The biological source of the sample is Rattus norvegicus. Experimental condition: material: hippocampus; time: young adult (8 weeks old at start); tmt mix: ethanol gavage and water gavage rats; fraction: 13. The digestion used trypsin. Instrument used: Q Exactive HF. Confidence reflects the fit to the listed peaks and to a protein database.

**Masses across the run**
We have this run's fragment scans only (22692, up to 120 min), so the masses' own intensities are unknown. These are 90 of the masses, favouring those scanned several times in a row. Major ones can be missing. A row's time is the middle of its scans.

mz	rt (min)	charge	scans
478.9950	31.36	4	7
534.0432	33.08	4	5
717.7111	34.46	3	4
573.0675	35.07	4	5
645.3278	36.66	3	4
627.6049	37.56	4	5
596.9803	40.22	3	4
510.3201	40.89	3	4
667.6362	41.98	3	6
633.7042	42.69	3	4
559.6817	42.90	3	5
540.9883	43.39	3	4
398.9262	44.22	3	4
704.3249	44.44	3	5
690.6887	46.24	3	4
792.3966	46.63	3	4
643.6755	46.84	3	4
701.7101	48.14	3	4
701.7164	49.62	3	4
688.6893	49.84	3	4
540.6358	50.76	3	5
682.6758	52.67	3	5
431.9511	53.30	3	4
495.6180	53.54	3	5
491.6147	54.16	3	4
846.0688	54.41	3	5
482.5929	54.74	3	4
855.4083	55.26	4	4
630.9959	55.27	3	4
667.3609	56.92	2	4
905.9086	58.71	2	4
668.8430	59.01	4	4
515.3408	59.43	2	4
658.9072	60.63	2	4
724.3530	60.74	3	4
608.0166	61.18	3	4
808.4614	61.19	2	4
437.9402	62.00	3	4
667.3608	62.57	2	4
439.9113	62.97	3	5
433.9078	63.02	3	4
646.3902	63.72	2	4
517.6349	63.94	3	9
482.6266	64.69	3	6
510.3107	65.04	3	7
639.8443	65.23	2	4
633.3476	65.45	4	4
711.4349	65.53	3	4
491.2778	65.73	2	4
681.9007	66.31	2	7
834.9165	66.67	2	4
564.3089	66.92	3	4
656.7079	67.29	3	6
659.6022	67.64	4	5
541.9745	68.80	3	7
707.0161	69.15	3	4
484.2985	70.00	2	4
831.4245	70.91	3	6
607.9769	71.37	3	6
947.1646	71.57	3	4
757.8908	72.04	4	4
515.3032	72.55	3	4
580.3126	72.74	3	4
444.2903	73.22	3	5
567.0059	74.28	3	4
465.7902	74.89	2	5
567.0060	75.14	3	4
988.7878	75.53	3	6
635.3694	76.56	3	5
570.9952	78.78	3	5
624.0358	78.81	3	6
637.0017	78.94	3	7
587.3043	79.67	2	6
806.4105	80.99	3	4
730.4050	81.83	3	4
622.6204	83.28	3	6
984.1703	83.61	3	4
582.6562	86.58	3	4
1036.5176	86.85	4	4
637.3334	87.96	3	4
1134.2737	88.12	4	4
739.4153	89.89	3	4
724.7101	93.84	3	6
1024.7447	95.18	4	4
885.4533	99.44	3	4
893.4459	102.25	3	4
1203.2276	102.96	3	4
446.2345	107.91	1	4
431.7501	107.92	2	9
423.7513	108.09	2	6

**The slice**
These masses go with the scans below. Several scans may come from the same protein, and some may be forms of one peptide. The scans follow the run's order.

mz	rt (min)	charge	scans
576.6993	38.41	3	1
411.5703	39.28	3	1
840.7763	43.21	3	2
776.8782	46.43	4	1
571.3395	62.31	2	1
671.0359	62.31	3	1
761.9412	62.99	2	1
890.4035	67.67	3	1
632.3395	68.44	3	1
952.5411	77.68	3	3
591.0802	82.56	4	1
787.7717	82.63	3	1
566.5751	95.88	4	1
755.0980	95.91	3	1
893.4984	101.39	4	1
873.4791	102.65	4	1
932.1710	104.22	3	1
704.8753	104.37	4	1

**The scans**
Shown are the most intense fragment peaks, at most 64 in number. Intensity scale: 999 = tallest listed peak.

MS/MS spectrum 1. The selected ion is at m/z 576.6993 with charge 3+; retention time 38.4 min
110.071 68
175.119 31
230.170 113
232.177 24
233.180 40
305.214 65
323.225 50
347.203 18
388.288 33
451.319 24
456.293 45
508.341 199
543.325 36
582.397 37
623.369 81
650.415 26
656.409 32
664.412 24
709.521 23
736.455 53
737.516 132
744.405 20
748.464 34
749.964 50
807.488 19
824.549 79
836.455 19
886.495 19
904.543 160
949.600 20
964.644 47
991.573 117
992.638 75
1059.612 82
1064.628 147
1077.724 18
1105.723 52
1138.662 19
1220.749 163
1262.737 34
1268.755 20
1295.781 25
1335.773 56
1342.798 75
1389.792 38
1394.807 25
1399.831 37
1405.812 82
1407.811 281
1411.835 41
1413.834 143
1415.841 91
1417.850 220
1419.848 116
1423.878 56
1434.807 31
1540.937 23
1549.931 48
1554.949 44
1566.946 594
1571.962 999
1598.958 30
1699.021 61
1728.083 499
Proposed peptide: [TMTpro]-K[TMTpro]SPALDGK[TMTpro] (very strong, 99%)
Peaks accounted for: whole tag 305.214, y1 451.319, y2 508.341, y3 623.369, a1 709.521, y4 736.455, b1 737.516, y5 807.488, b2 824.549, y6 904.543, a4 964.644, y7 991.573, b4 992.638, a5 1077.724, b5 1105.723, b6 1220.749, parent 1728.083

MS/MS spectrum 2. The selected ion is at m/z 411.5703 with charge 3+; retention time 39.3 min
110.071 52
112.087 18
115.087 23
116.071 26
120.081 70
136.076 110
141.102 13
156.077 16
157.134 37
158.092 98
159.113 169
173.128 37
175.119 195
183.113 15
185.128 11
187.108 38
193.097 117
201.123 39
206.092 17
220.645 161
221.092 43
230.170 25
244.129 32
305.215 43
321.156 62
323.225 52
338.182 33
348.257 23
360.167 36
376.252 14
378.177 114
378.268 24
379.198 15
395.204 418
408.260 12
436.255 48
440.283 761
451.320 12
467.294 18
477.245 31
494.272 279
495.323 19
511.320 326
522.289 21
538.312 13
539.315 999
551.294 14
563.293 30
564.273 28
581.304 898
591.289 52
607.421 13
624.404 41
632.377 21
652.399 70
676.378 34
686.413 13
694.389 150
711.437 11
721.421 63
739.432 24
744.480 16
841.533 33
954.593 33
Proposed peptide: [TMTpro]-YALSVGYR (very strong, 99%)
Peaks accounted for: immonium R-NH3 112.087, immonium Y 136.076, internal-AL-CO 157.134, y1-NH3 158.092, internal-SV-CO 159.113, internal-LS-CO 173.128, y1 175.119, internal-LS-H2O 183.113, internal-AL 185.128, internal-SV 187.108, internal-GY-CO 193.097, internal-LS 201.123, internal-GY 221.092, internal-SVG 244.129, whole tag 305.215, y2-NH3 321.156, y2 338.182, y3-NH3 378.177, y3 395.204, a1 440.283, y4-NH3 477.245, y4 494.272, a2 511.320, b2 539.315, y5-H2O 563.293, y5-NH3 564.273, y5 581.304, a3 624.404, b3 652.399, y6-H2O 676.378, y6 694.389, a4 711.437, b4-H2O 721.421, b4 739.432

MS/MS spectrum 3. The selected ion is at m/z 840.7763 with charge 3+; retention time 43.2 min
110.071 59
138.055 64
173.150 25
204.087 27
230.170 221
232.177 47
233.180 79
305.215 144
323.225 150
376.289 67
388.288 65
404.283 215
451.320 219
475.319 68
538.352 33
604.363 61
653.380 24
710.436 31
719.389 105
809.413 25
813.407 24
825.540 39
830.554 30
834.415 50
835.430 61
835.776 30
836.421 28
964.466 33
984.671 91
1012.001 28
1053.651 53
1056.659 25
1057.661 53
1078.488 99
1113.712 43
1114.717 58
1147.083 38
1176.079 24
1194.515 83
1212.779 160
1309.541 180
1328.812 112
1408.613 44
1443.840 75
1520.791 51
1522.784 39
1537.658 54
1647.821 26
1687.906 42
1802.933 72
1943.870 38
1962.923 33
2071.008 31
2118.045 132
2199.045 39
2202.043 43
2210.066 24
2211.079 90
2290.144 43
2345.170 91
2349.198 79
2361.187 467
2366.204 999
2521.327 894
Proposed peptide: [TMTpro]-VAEDDEDDDVETK[TMTpro]K[TMTpro] (very strong, 99%)
Peaks accounted for: whole tag 305.215, a1 376.289, b1 404.283, y1 451.320, b2 475.319, b3 604.363, b4 719.389, b5 834.415, y3 984.671, b7 1078.488, y4 1113.712, y4 13C 1114.717, y5 1212.779

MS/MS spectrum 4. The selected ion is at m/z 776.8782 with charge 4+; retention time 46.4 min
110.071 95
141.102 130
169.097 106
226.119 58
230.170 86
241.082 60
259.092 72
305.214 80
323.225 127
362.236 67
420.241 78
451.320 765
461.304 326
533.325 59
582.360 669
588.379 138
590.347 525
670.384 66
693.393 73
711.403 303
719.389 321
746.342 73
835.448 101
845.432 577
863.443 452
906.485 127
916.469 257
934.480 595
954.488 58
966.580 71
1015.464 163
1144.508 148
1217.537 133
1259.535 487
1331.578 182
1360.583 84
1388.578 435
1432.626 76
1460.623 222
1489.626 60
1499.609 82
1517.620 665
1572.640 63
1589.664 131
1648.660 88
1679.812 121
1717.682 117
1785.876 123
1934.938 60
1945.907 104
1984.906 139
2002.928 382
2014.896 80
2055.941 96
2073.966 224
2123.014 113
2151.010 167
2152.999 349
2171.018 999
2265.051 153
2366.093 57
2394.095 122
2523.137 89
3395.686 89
Proposed peptide: [TMTpro]-GVEEGSAPAGC[Carbamidomethyl]GFRPASSENEEMK[TMTpro] (very strong, 99%)
Peaks accounted for: internal-AP-CO 141.102, internal-AP 169.097, internal-PAG 226.119, internal-EE-H2O 241.082, internal-EE 259.092, whole tag 305.214, b1 362.236, y1 451.320, b2 461.304, y2 582.360, b3 590.347, y3-H2O 693.393, y3 711.403, b4 719.389, a6 835.448, b6-H2O 845.432, b6 863.443, a7 906.485, b7-H2O 916.469, b7 934.480, y5 954.488, b14 1679.812, y13 1785.876, b17 1934.938, y14 1945.907, y15-H2O 1984.906, y15 2002.928, y16-H2O 2055.941, y16 2073.966, a19 2123.014, b19 2151.010, y17-H2O 2152.999, y17 2171.018, b20 2265.051, a21 2366.093, b21 2394.095, b22 2523.137

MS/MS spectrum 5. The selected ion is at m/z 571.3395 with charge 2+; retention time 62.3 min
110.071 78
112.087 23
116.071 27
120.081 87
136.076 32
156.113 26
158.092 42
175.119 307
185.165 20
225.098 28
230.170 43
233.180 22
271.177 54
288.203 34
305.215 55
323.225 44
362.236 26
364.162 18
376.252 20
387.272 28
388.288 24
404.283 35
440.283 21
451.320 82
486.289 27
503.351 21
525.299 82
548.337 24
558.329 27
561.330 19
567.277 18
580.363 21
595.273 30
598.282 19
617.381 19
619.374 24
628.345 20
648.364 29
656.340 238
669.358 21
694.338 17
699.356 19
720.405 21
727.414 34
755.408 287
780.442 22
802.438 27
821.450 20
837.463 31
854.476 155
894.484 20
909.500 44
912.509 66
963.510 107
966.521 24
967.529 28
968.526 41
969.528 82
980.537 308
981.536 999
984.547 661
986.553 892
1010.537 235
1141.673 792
Proposed peptide: [TMTpro]-GYMVVLR (very strong, 99%)
Peaks accounted for: immonium R-NH3 112.087, immonium Y 136.076, y1-NH3 158.092, y1 175.119, y2-NH3 271.177, y2 288.203, whole tag 305.215, b1 362.236, y3 387.272, b2 525.299, y5 617.381, a3 628.345, b3 656.340, a4 727.414, b4 755.408, y6 780.442, b5 854.476, parent 1141.673

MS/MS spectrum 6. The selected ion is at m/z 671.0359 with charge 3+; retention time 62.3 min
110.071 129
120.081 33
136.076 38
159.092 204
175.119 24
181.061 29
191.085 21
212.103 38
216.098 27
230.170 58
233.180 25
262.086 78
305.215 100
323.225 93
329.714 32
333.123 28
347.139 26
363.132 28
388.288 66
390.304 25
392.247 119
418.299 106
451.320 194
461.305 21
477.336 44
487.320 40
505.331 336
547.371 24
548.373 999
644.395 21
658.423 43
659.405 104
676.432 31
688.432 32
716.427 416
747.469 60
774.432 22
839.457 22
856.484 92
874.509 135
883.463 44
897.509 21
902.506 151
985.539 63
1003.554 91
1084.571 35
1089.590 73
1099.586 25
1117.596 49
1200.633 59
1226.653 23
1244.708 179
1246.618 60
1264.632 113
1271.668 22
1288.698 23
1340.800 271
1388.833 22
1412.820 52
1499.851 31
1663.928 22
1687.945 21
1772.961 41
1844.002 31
Proposed peptide: [TMTpro]-SLPNWTNM[Oxidation]AQPK[TMTpro] (very strong, 99%)
Peaks accounted for: immonium W 159.092, internal-PN 212.103, internal-TN 216.098, internal-NM[Oxidation] 262.086, whole tag 305.215, internal-NM[Oxidation]A 333.123, internal-M[Oxidation]AQ 347.139, internal-TNM[Oxidation] 363.132, b1 392.247, y1 451.320, a2 477.336, b2-H2O 487.320, b2 505.331, y2 548.373, y3-H2O 658.423, y3-NH3 659.405, y3 676.432, a4 688.432, b4 716.427, y4 747.469, a5 874.509, b5 902.506, b6-H2O 985.539, b6 1003.554, b7-H2O 1099.586, b7 1117.596, b8-CH4SO 1200.633, b8-H2O 1246.618, b8 1264.632, b9-CH4SO 1271.668

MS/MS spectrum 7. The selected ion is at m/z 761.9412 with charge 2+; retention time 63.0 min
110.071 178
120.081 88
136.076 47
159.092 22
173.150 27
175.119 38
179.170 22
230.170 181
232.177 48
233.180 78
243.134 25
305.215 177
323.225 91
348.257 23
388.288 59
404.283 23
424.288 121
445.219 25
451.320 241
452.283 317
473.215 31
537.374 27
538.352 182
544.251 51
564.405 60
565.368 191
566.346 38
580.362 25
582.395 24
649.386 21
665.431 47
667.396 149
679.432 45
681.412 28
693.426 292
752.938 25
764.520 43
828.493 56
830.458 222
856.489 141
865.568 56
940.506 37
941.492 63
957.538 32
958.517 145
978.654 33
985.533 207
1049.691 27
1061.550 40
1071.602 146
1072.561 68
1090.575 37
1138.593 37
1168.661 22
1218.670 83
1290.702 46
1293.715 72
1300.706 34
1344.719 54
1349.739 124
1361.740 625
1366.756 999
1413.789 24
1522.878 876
Proposed peptide: [TMTpro]-FLQYESK[TMTpro] (very strong, 99%)
Peaks accounted for: immonium F 120.081, immonium Y 136.076, whole tag 305.215, a1 424.288, y1 451.320, b1 452.283, a2 537.374, y2 538.352, b2 565.368, y3-H2O 649.386, a3 665.431, y3 667.396, b3 693.426, parent-H2O^2 752.938, a4 828.493, y4 830.458, b4 856.489, y5-H2O 940.506, y5-NH3 941.492, a5 957.538, y5 958.517, b5 985.533, y6 1071.602, b6 1072.561, parent 1522.878

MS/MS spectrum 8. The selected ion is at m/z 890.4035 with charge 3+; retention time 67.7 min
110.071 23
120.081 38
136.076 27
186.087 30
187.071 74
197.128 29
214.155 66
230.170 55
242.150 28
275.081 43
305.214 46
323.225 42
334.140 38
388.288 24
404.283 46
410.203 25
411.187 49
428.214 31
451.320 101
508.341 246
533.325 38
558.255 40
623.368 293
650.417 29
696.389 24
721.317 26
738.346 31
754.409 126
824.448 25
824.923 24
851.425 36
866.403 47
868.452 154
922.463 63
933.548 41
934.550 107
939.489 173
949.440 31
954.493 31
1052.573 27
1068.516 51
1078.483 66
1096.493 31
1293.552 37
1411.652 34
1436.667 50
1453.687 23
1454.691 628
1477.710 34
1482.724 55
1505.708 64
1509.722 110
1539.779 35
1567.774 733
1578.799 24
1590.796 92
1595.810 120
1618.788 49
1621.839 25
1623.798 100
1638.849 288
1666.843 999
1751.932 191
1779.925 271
Proposed peptide: QIGEFYGATEC[Carbamidomethyl]NC[Carbamidomethyl]SIANMDGK[TMTpro] (very strong, 99%)
Peaks accounted for: immonium F 120.081, immonium Y 136.076, a2 214.155, b2 242.150, whole tag 305.214, internal-GEF 334.140, b4-H2O 410.203, b4-NH3 411.187, b4 428.214, y1 451.320, y2 508.341, b5-NH3 558.255, y3 623.368, b6-NH3 721.317, b6 738.346, y4 754.409, y5-NH3 851.425, b8 866.403, y5 868.452, y6-NH3 922.463, y6 939.489, b9-H2O 949.440, y7 1052.573, b10-H2O 1078.483, b10 1096.493

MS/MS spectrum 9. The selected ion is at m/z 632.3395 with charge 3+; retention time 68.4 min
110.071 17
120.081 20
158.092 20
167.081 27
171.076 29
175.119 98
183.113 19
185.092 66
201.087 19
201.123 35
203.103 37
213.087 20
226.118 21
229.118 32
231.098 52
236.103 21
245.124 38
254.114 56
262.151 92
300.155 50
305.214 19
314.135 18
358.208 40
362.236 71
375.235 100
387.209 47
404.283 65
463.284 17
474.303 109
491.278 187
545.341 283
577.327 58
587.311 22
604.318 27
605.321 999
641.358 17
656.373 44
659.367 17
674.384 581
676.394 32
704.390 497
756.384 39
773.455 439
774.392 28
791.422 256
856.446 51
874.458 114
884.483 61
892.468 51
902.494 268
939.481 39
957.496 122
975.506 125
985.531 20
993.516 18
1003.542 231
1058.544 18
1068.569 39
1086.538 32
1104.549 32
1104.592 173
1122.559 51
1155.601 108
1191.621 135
Proposed peptide: [TMTpro]-GENVSTTEVEAVLSR (very strong, 99%)
Peaks accounted for: y1-NH3 158.092, y1 175.119, internal-LS-H2O 183.113, internal-TT-H2O 185.092, internal-EA 201.087, internal-LS 201.123, internal-TT 203.103, internal-TE-H2O 213.087, internal-EV 229.118, internal-TE 231.098, y2-NH3 245.124, y2 262.151, internal-VEA 300.155, whole tag 305.214, y3-NH3 358.208, b1 362.236, y3 375.235, a2 463.284, y4 474.303, b2 491.278, y5 545.341, a3 577.327, b3-H2O 587.311, b3 605.321, y6-H2O 656.373, y6 674.384, a4 676.394, b4 704.390, y7 773.455, b5-NH3 774.392, b5 791.422, b6-H2O 874.458, y8-H2O 884.483, b6 892.468, y8 902.494, b7-H2O 975.506, y9-H2O 985.531, b7 993.516, y9 1003.542, b8-H2O 1104.549, y10 1104.592, b8 1122.559, y11 1191.621

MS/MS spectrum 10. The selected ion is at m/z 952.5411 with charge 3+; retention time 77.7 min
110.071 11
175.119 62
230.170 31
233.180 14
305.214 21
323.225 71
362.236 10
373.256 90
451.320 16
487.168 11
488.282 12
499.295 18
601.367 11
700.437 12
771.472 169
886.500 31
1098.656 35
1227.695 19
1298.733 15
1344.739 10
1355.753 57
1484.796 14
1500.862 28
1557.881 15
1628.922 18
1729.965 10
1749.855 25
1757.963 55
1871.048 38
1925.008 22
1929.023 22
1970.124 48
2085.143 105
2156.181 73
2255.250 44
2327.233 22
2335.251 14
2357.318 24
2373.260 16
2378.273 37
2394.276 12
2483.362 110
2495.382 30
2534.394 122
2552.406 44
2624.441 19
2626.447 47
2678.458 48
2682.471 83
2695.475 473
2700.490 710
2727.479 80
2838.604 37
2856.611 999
Proposed peptide: none found

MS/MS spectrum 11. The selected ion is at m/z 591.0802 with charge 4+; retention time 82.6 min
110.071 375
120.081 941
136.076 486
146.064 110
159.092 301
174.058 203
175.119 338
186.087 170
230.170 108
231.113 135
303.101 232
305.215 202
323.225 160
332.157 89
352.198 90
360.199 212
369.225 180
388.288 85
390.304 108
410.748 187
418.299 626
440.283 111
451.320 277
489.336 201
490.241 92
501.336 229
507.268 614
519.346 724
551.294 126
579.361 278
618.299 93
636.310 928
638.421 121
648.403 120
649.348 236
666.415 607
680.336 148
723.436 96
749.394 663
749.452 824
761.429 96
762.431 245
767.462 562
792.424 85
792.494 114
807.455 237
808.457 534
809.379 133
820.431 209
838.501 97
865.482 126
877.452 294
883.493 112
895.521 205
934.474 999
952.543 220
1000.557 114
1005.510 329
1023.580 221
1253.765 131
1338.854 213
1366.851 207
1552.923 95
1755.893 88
Proposed peptide: [TMTpro]-LAVGNGLRPAIWEEFTQR (strong, 90%)
Peaks accounted for: immonium F 120.081, immonium W 159.092, y1 175.119, whole tag 305.215, y5-NH3^2 332.157, a1 390.304, b1 418.299, b2 489.336, y4 551.294, y5 680.336, y6 809.379, b10 1253.765, a11 1338.854, b11 1366.851, b12 1552.923, y15-H2O 1755.893

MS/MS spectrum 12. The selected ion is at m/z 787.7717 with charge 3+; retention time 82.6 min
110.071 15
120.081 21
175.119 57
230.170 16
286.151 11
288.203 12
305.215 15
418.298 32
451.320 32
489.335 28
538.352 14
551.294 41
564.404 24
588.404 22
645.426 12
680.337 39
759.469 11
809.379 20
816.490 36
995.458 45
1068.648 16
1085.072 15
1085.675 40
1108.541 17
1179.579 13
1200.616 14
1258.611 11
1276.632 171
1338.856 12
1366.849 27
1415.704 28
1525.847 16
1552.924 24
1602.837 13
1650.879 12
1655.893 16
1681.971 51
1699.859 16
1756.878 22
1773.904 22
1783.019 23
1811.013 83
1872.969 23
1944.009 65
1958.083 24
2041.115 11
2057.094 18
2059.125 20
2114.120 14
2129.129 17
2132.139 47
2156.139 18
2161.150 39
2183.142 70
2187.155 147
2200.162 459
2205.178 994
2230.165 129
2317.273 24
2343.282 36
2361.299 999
The same neutral mass as scan 11, in a different charge state and at about the same time. Recurring here: that scan's b1, b2, b11, b12, y1, y4, y5 and y6.
Proposed peptide: [TMTpro]-LAVGNGLRPAIWEEFTQR (very strong, 99%)
Peaks accounted for: immonium F 120.081, y1 175.119, y2-NH3 286.151, whole tag 305.215, b1 418.298, b2 489.335, y4 551.294, b3 588.404, b4 645.426, y5 680.337, b5 759.469, y6 809.379, b6 816.490, y7 995.458, b8-NH3 1068.648, b8 1085.675, y8 1108.541, y9 1179.579, y10-H2O 1258.611, y10 1276.632, a11 1338.856, b11 1366.849, y11-NH3 1415.704, b12 1552.924, y13 1602.837, b13 1681.971, y14-NH3 1699.859, y15-NH3 1756.878, y15 1773.904, a14 1783.019, b14 1811.013, y16 1872.969, y17 1944.009, b15 1958.083, b16-H2O 2041.115, b16 2059.125, parent 2361.299

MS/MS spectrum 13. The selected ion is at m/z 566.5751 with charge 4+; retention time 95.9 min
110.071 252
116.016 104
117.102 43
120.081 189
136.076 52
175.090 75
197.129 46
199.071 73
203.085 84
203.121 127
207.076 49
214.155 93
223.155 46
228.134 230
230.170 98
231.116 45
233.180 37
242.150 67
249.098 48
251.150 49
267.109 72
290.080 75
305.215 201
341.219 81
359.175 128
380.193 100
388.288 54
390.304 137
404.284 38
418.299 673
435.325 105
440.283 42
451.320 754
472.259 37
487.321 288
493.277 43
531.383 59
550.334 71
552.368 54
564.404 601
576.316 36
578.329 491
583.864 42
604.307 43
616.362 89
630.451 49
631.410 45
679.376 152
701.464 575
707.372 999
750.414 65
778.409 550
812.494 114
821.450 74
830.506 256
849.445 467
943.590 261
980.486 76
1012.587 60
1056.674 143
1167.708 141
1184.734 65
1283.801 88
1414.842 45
Proposed peptide: [TMTpro]-LC[Carbamidomethyl]EAAMVQILEHLK[TMTpro] (very strong, 99%)
Peaks accounted for: immonium H 110.071, internal-AM-CO 175.090, internal-AM 203.085, internal-MV-CO 203.121, internal-QI-CO 214.155, internal-HL-CO 223.155, internal-VQ 228.134, internal-MV 231.116, internal-QI 242.150, internal-EH-H2O 249.098, internal-HL 251.150, internal-EH 267.109, internal-C[Carbamidomethyl]E 290.080, whole tag 305.215, internal-VQI 341.219, internal-MVQ 359.175, internal-LEH 380.193, a1 390.304, b1 418.299, y1 451.320, internal-MVQI 472.259, internal-ILEH 493.277, a2 550.334, y2 564.404, b2 578.329, y7-H2O^2 583.864, a3 679.376, y3 701.464, b3 707.372, a4 750.414, b4 778.409, y4-H2O 812.494, a5 821.450, y4 830.506, b5 849.445, y5 943.590, b6 980.486, y6 1056.674, y7-NH3 1167.708, y7 1184.734, y8 1283.801, y9 1414.842

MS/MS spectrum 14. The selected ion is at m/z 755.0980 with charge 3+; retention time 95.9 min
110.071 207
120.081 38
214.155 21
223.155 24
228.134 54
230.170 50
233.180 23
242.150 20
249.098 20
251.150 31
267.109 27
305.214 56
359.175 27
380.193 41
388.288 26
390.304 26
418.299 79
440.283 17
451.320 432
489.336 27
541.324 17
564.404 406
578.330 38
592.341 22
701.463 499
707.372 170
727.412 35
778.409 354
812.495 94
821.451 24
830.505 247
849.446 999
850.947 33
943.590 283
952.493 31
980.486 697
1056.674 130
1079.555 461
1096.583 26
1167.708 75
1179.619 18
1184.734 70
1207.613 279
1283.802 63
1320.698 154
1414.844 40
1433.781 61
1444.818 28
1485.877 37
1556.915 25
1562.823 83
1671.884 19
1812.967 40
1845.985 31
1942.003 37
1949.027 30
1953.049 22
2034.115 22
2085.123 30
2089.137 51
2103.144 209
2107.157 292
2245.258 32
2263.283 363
The same neutral mass as scan 13, in a different charge state and at about the same time. The peaks in common include scan 13's y2, y3, y4, y5, y6, y7, y8 and y9.
Proposed peptide: [TMTpro]-LC[Carbamidomethyl]EAAMVQILEHLK[TMTpro] (very strong, 99%)
Peaks accounted for: immonium H 110.071, internal-QI-CO 214.155, internal-HL-CO 223.155, internal-VQ 228.134, internal-QI 242.150, internal-EH-H2O 249.098, internal-HL 251.150, internal-EH 267.109, whole tag 305.214, internal-MVQ 359.175, internal-LEH 380.193, a1 390.304, b1 418.299, y1 451.320, y2 564.404, b2 578.330, y3 701.463, b3 707.372, b4 778.409, y4-H2O 812.495, a5 821.451, y4 830.505, b5 849.446, y5 943.590, a6 952.493, b6 980.486, y6 1056.674, b7 1079.555, y7-NH3 1167.708, a8 1179.619, y7 1184.734, b8 1207.613, y8 1283.802, b9 1320.698, y9 1414.844, b10 1433.781, y10 1485.877, y11 1556.915, b11 1562.823, b13 1812.967, y13 1845.985, parent 2263.283

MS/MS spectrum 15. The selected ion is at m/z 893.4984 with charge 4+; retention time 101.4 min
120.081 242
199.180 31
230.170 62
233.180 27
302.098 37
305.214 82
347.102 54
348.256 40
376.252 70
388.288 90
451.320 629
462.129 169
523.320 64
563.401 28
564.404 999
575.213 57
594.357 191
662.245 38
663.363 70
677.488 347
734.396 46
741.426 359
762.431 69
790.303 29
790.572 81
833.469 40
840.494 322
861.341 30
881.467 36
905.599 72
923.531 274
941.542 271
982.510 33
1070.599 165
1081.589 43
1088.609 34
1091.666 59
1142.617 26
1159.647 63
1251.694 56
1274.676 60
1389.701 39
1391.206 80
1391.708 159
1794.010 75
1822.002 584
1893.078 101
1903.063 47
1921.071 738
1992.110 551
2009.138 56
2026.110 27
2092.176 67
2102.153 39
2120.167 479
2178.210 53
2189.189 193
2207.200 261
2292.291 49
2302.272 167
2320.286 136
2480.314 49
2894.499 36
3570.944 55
Proposed peptide: [TMTpro]-AFAFVTFADDK[TMTpro]VAQSLC[Carbamidomethyl]GEDLIIK[TMTpro] (very strong, 99%)
Peaks accounted for: immonium F 120.081, internal-ADD 302.098, whole tag 305.214, internal-C[Carbamidomethyl]GE 347.102, a1 348.256, b1 376.252, y1 451.320, internal-C[Carbamidomethyl]GED 462.129, b2 523.320, y2 564.404, b3 594.357, internal-DDK[TMTpro] 663.363, y3 677.488, internal-ADDK[TMTpro] 734.396, b4 741.426, internal-DDK[TMTpro]V 762.431, y4 790.572, b5 840.494, y5 905.599, b6-H2O 923.531, b6 941.542, b7-H2O 1070.599, b7 1088.609, y7 1091.666, b8 1159.647, y8 1251.694, b9 1274.676, b10 1389.701, b20^2 1391.206, b20^2 13C 1391.708, a11 1794.010, b11 1822.002, a12 1893.078, b12-H2O 1903.063, b12 1921.071, b13 1992.110, a14 2092.176, b14-H2O 2102.153, b14 2120.167, b15-H2O 2189.189, b15 2207.200, a16 2292.291, b16-H2O 2302.272, b16 2320.286, b17 2480.314, b21 2894.499

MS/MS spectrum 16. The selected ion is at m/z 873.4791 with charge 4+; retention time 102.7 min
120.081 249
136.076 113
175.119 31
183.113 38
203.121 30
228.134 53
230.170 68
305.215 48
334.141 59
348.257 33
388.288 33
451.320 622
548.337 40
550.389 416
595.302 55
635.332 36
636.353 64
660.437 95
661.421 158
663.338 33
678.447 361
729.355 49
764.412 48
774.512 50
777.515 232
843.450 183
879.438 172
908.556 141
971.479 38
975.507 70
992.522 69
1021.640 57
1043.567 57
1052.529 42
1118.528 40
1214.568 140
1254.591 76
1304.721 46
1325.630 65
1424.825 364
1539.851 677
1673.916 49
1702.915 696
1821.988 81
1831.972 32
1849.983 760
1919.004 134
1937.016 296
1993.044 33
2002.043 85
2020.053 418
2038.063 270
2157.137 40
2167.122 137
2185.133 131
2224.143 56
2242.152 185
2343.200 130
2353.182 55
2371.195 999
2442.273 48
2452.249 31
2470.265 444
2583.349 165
Proposed peptide: [TMTpro]-TTEQDLK[TMTpro]DYFSTFGEVLMVQVK[TMTpro] (very strong, 99%)
Peaks accounted for: immonium F 120.081, immonium Y 136.076, internal-VQ 228.134, whole tag 305.215, internal-FGE 334.141, y1 451.320, internal-K[TMTpro]D 548.337, y2 550.389, b3 636.353, y3-H2O 660.437, y3-NH3 661.421, y3 678.447, b4 764.412, y4 777.515, b9-NH3^2 843.450, b5 879.438, y5 908.556, b6 992.522, y6 1021.640, b7 1424.825, b8 1539.851, b9 1702.915, a10 1821.988, b10-H2O 1831.972, b10 1849.983, b11-H2O 1919.004, b11 1937.016, b12-H2O 2020.053, b12 2038.063, a13 2157.137, b13-H2O 2167.122, b13 2185.133, b14-H2O 2224.143, b14 2242.152, a15 2343.200, b15-H2O 2353.182, b15 2371.195, a16 2442.273, b16-H2O 2452.249, b16 2470.265, b17 2583.349
Likely also present: [TMTpro]-GM[Oxidation]YGIENEVFLSLPC[Carbamidomethyl]ILNAR, charge 3, m/z 872.79; its peaks: y1 175.119, b4 729.355, b6 971.479, y9 1043.567, b8 1214.568

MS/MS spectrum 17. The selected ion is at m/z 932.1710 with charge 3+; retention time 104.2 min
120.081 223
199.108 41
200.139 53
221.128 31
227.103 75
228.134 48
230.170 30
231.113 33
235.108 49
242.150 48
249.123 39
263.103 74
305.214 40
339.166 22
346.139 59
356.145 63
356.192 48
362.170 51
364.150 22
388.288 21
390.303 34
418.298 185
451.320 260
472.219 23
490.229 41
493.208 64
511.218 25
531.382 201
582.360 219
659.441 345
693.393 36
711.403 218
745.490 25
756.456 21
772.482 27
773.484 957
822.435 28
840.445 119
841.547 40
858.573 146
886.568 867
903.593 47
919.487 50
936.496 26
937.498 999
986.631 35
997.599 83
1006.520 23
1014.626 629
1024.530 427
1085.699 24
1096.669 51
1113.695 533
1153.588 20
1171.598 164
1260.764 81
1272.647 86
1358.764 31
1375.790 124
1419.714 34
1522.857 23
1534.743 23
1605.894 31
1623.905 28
Proposed peptide: [TMTpro]-ILQNIQVFDFTFSPEEMK[TMTpro] (very strong, 99%)
Peaks accounted for: immonium F 120.081, internal-PE-CO 199.108, internal-NI-CO 200.139, internal-FT-CO 221.128, internal-PE 227.103, internal-NI 228.134, internal-FT-H2O 231.113, internal-FS 235.108, internal-LQ 242.150, internal-FT 249.123, internal-FD 263.103, whole tag 305.214, internal-DFT-H2O 346.139, internal-PEE 356.145, internal-LQN 356.192, internal-VFD 362.170, internal-DFT 364.150, a1 390.303, b1 418.298, y1 451.320, internal-QVFD 490.229, internal-FDFT 511.218, b2 531.382, y2 582.360, b3 659.441, y3-H2O 693.393, y3 711.403, a4 745.490, b4-NH3 756.456, b4 773.484, y4-H2O 822.435, y4 840.445, a5 858.573, b5 886.568, y5-H2O 919.487, y5 937.498, a6 986.631, b6-NH3 997.599, y6-H2O 1006.520, b6 1014.626, y6 1024.530, a7 1085.699, b7-NH3 1096.669, b7 1113.695, y7-H2O 1153.588, y7 1171.598, b8 1260.764, y8 1272.647, b9-NH3 1358.764, b9 1375.790, y9 1419.714, b10 1522.857, y10 1534.743, b11-H2O 1605.894, b11 1623.905

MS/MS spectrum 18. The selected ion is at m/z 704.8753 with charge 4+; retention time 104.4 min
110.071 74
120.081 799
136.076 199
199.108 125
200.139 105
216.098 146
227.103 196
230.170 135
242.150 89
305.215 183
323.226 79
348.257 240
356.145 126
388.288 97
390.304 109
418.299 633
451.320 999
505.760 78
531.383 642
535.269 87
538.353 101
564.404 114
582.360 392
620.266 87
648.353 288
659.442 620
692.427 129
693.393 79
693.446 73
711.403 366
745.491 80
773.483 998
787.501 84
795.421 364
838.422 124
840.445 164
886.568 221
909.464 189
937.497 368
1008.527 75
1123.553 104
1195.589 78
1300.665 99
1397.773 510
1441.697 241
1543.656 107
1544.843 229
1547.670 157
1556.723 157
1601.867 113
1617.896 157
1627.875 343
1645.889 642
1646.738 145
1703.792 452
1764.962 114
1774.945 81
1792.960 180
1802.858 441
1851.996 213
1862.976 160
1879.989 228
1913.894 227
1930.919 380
Relative to scan 17, this peptide measures about 21.98 Da heavier. The peaks in common include scan 17's b3, b4, b5, y1, y2, y3, y4 and y5. Moved by the same mass: scan 17's b9 to 1397.773, b10 to 1544.843, b11 to 1645.889, y10 to 1556.723.
Proposed peptide: [TMTpro]-ILQNIQVFDFTFSPEEMK[TMTpro] + a sodium ion in place of a proton (+21.982 Da) (site open) (strong, 90%)
Peaks accounted for: immonium F 120.081, internal-PE-CO 199.108, internal-PE 227.103, internal-LQ 242.150, whole tag 305.215, internal-PEE 356.145, a1 390.304, b1 418.299, y1 451.320, b2 531.383, y2 582.360, b3 659.442, y3-H2O 693.393, y3 711.403, a4 745.491, b4 773.483, y4 840.445, b5 886.568, y5 937.497, b9 1397.773, b10 1544.843, y10 1556.723, a11 1617.896, b11-H2O 1627.875, b11 1645.889, y11 1703.792, a12 1764.962, b12-H2O 1774.945, b12 1792.960, y12 1802.858, a13 1851.996, b13-NH3 1862.976, b13 1879.989, y13-NH3 1913.894, y13 1930.919

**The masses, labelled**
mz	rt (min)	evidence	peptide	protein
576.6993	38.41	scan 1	[TMTpro]-K[TMTpro]SPALDGK[TMTpro]	Ppip5k1
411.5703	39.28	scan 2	[TMTpro]-YALSVGYR	Akr1a1
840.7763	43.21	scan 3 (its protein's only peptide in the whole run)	[TMTpro]-VAEDDEDDDVETK[TMTpro]K[TMTpro]	Ptma (rests on one peptide)
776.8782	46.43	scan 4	[TMTpro]-GVEEGSAPAGC[Carbamidomethyl]GFRPASSENEEMK[TMTpro]	Ppip5k1
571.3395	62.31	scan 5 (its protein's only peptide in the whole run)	[TMTpro]-GYMVVLR	Cybc1 (rests on one peptide)
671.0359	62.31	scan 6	[TMTpro]-SLPNWTNM[Oxidation]AQPK[TMTpro]	Exoc4
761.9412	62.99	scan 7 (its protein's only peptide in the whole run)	[TMTpro]-FLQYESK[TMTpro]	Cdk17 (rests on one peptide)
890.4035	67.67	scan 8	QIGEFYGATEC[Carbamidomethyl]NC[Carbamidomethyl]SIANMDGK[TMTpro]	Slc27a1
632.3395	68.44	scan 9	[TMTpro]-GENVSTTEVEAVLSR	Slc27a1
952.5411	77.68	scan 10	no label	-
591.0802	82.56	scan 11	[TMTpro]-LAVGNGLRPAIWEEFTQR	a variant or close relative of Slc27a1
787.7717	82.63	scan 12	[TMTpro]-LAVGNGLRPAIWEEFTQR	a variant or close relative of Slc27a1
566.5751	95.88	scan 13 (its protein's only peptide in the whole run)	[TMTpro]-LC[Carbamidomethyl]EAAMVQILEHLK[TMTpro]	Vps35l (rests on one peptide)
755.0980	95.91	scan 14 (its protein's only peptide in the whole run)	[TMTpro]-LC[Carbamidomethyl]EAAMVQILEHLK[TMTpro]	Vps35l (rests on one peptide)
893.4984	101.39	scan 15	[TMTpro]-AFAFVTFADDK[TMTpro]VAQSLC[Carbamidomethyl]GEDLIIK[TMTpro]	Tardbp
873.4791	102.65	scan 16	[TMTpro]-TTEQDLK[TMTpro]DYFSTFGEVLMVQVK[TMTpro]	Tardbp
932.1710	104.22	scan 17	[TMTpro]-ILQNIQVFDFTFSPEEMK[TMTpro]	Akr1a1
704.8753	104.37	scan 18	[TMTpro]-ILQNIQVFDFTFSPEEMK[TMTpro] with a sodium ion in place of a proton (+21.982 Da); the site is not settled	Akr1a1

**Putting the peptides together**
- Scans 1 and 4: 2 peptides of Inositol hexakisphosphate and diphosphoinositol-pentakisphosphate kinase 1 (Ppip5k1, P0C644). These scans cover residues 276-283 and 913-936 of its 1434 residues.
- Scans 2, 17 and 18: 2 peptides of Aldo-keto reductase family 1 member A1 (Akr1a1, P51635). These scans cover residues 35-42 and 270-287 of its 325 residues.
- Scans 8, 9, 11 and 12: 3 peptides of Long-chain fatty acid transport protein 1 (Slc27a1, P97849) or of its close relatives.
- Scans 15 and 16: 2 peptides of TAR DNA-binding protein 43 (Tardbp, A0A8I6GLU8). These scans cover residues 115-136 and 228-251 of its 414 residues.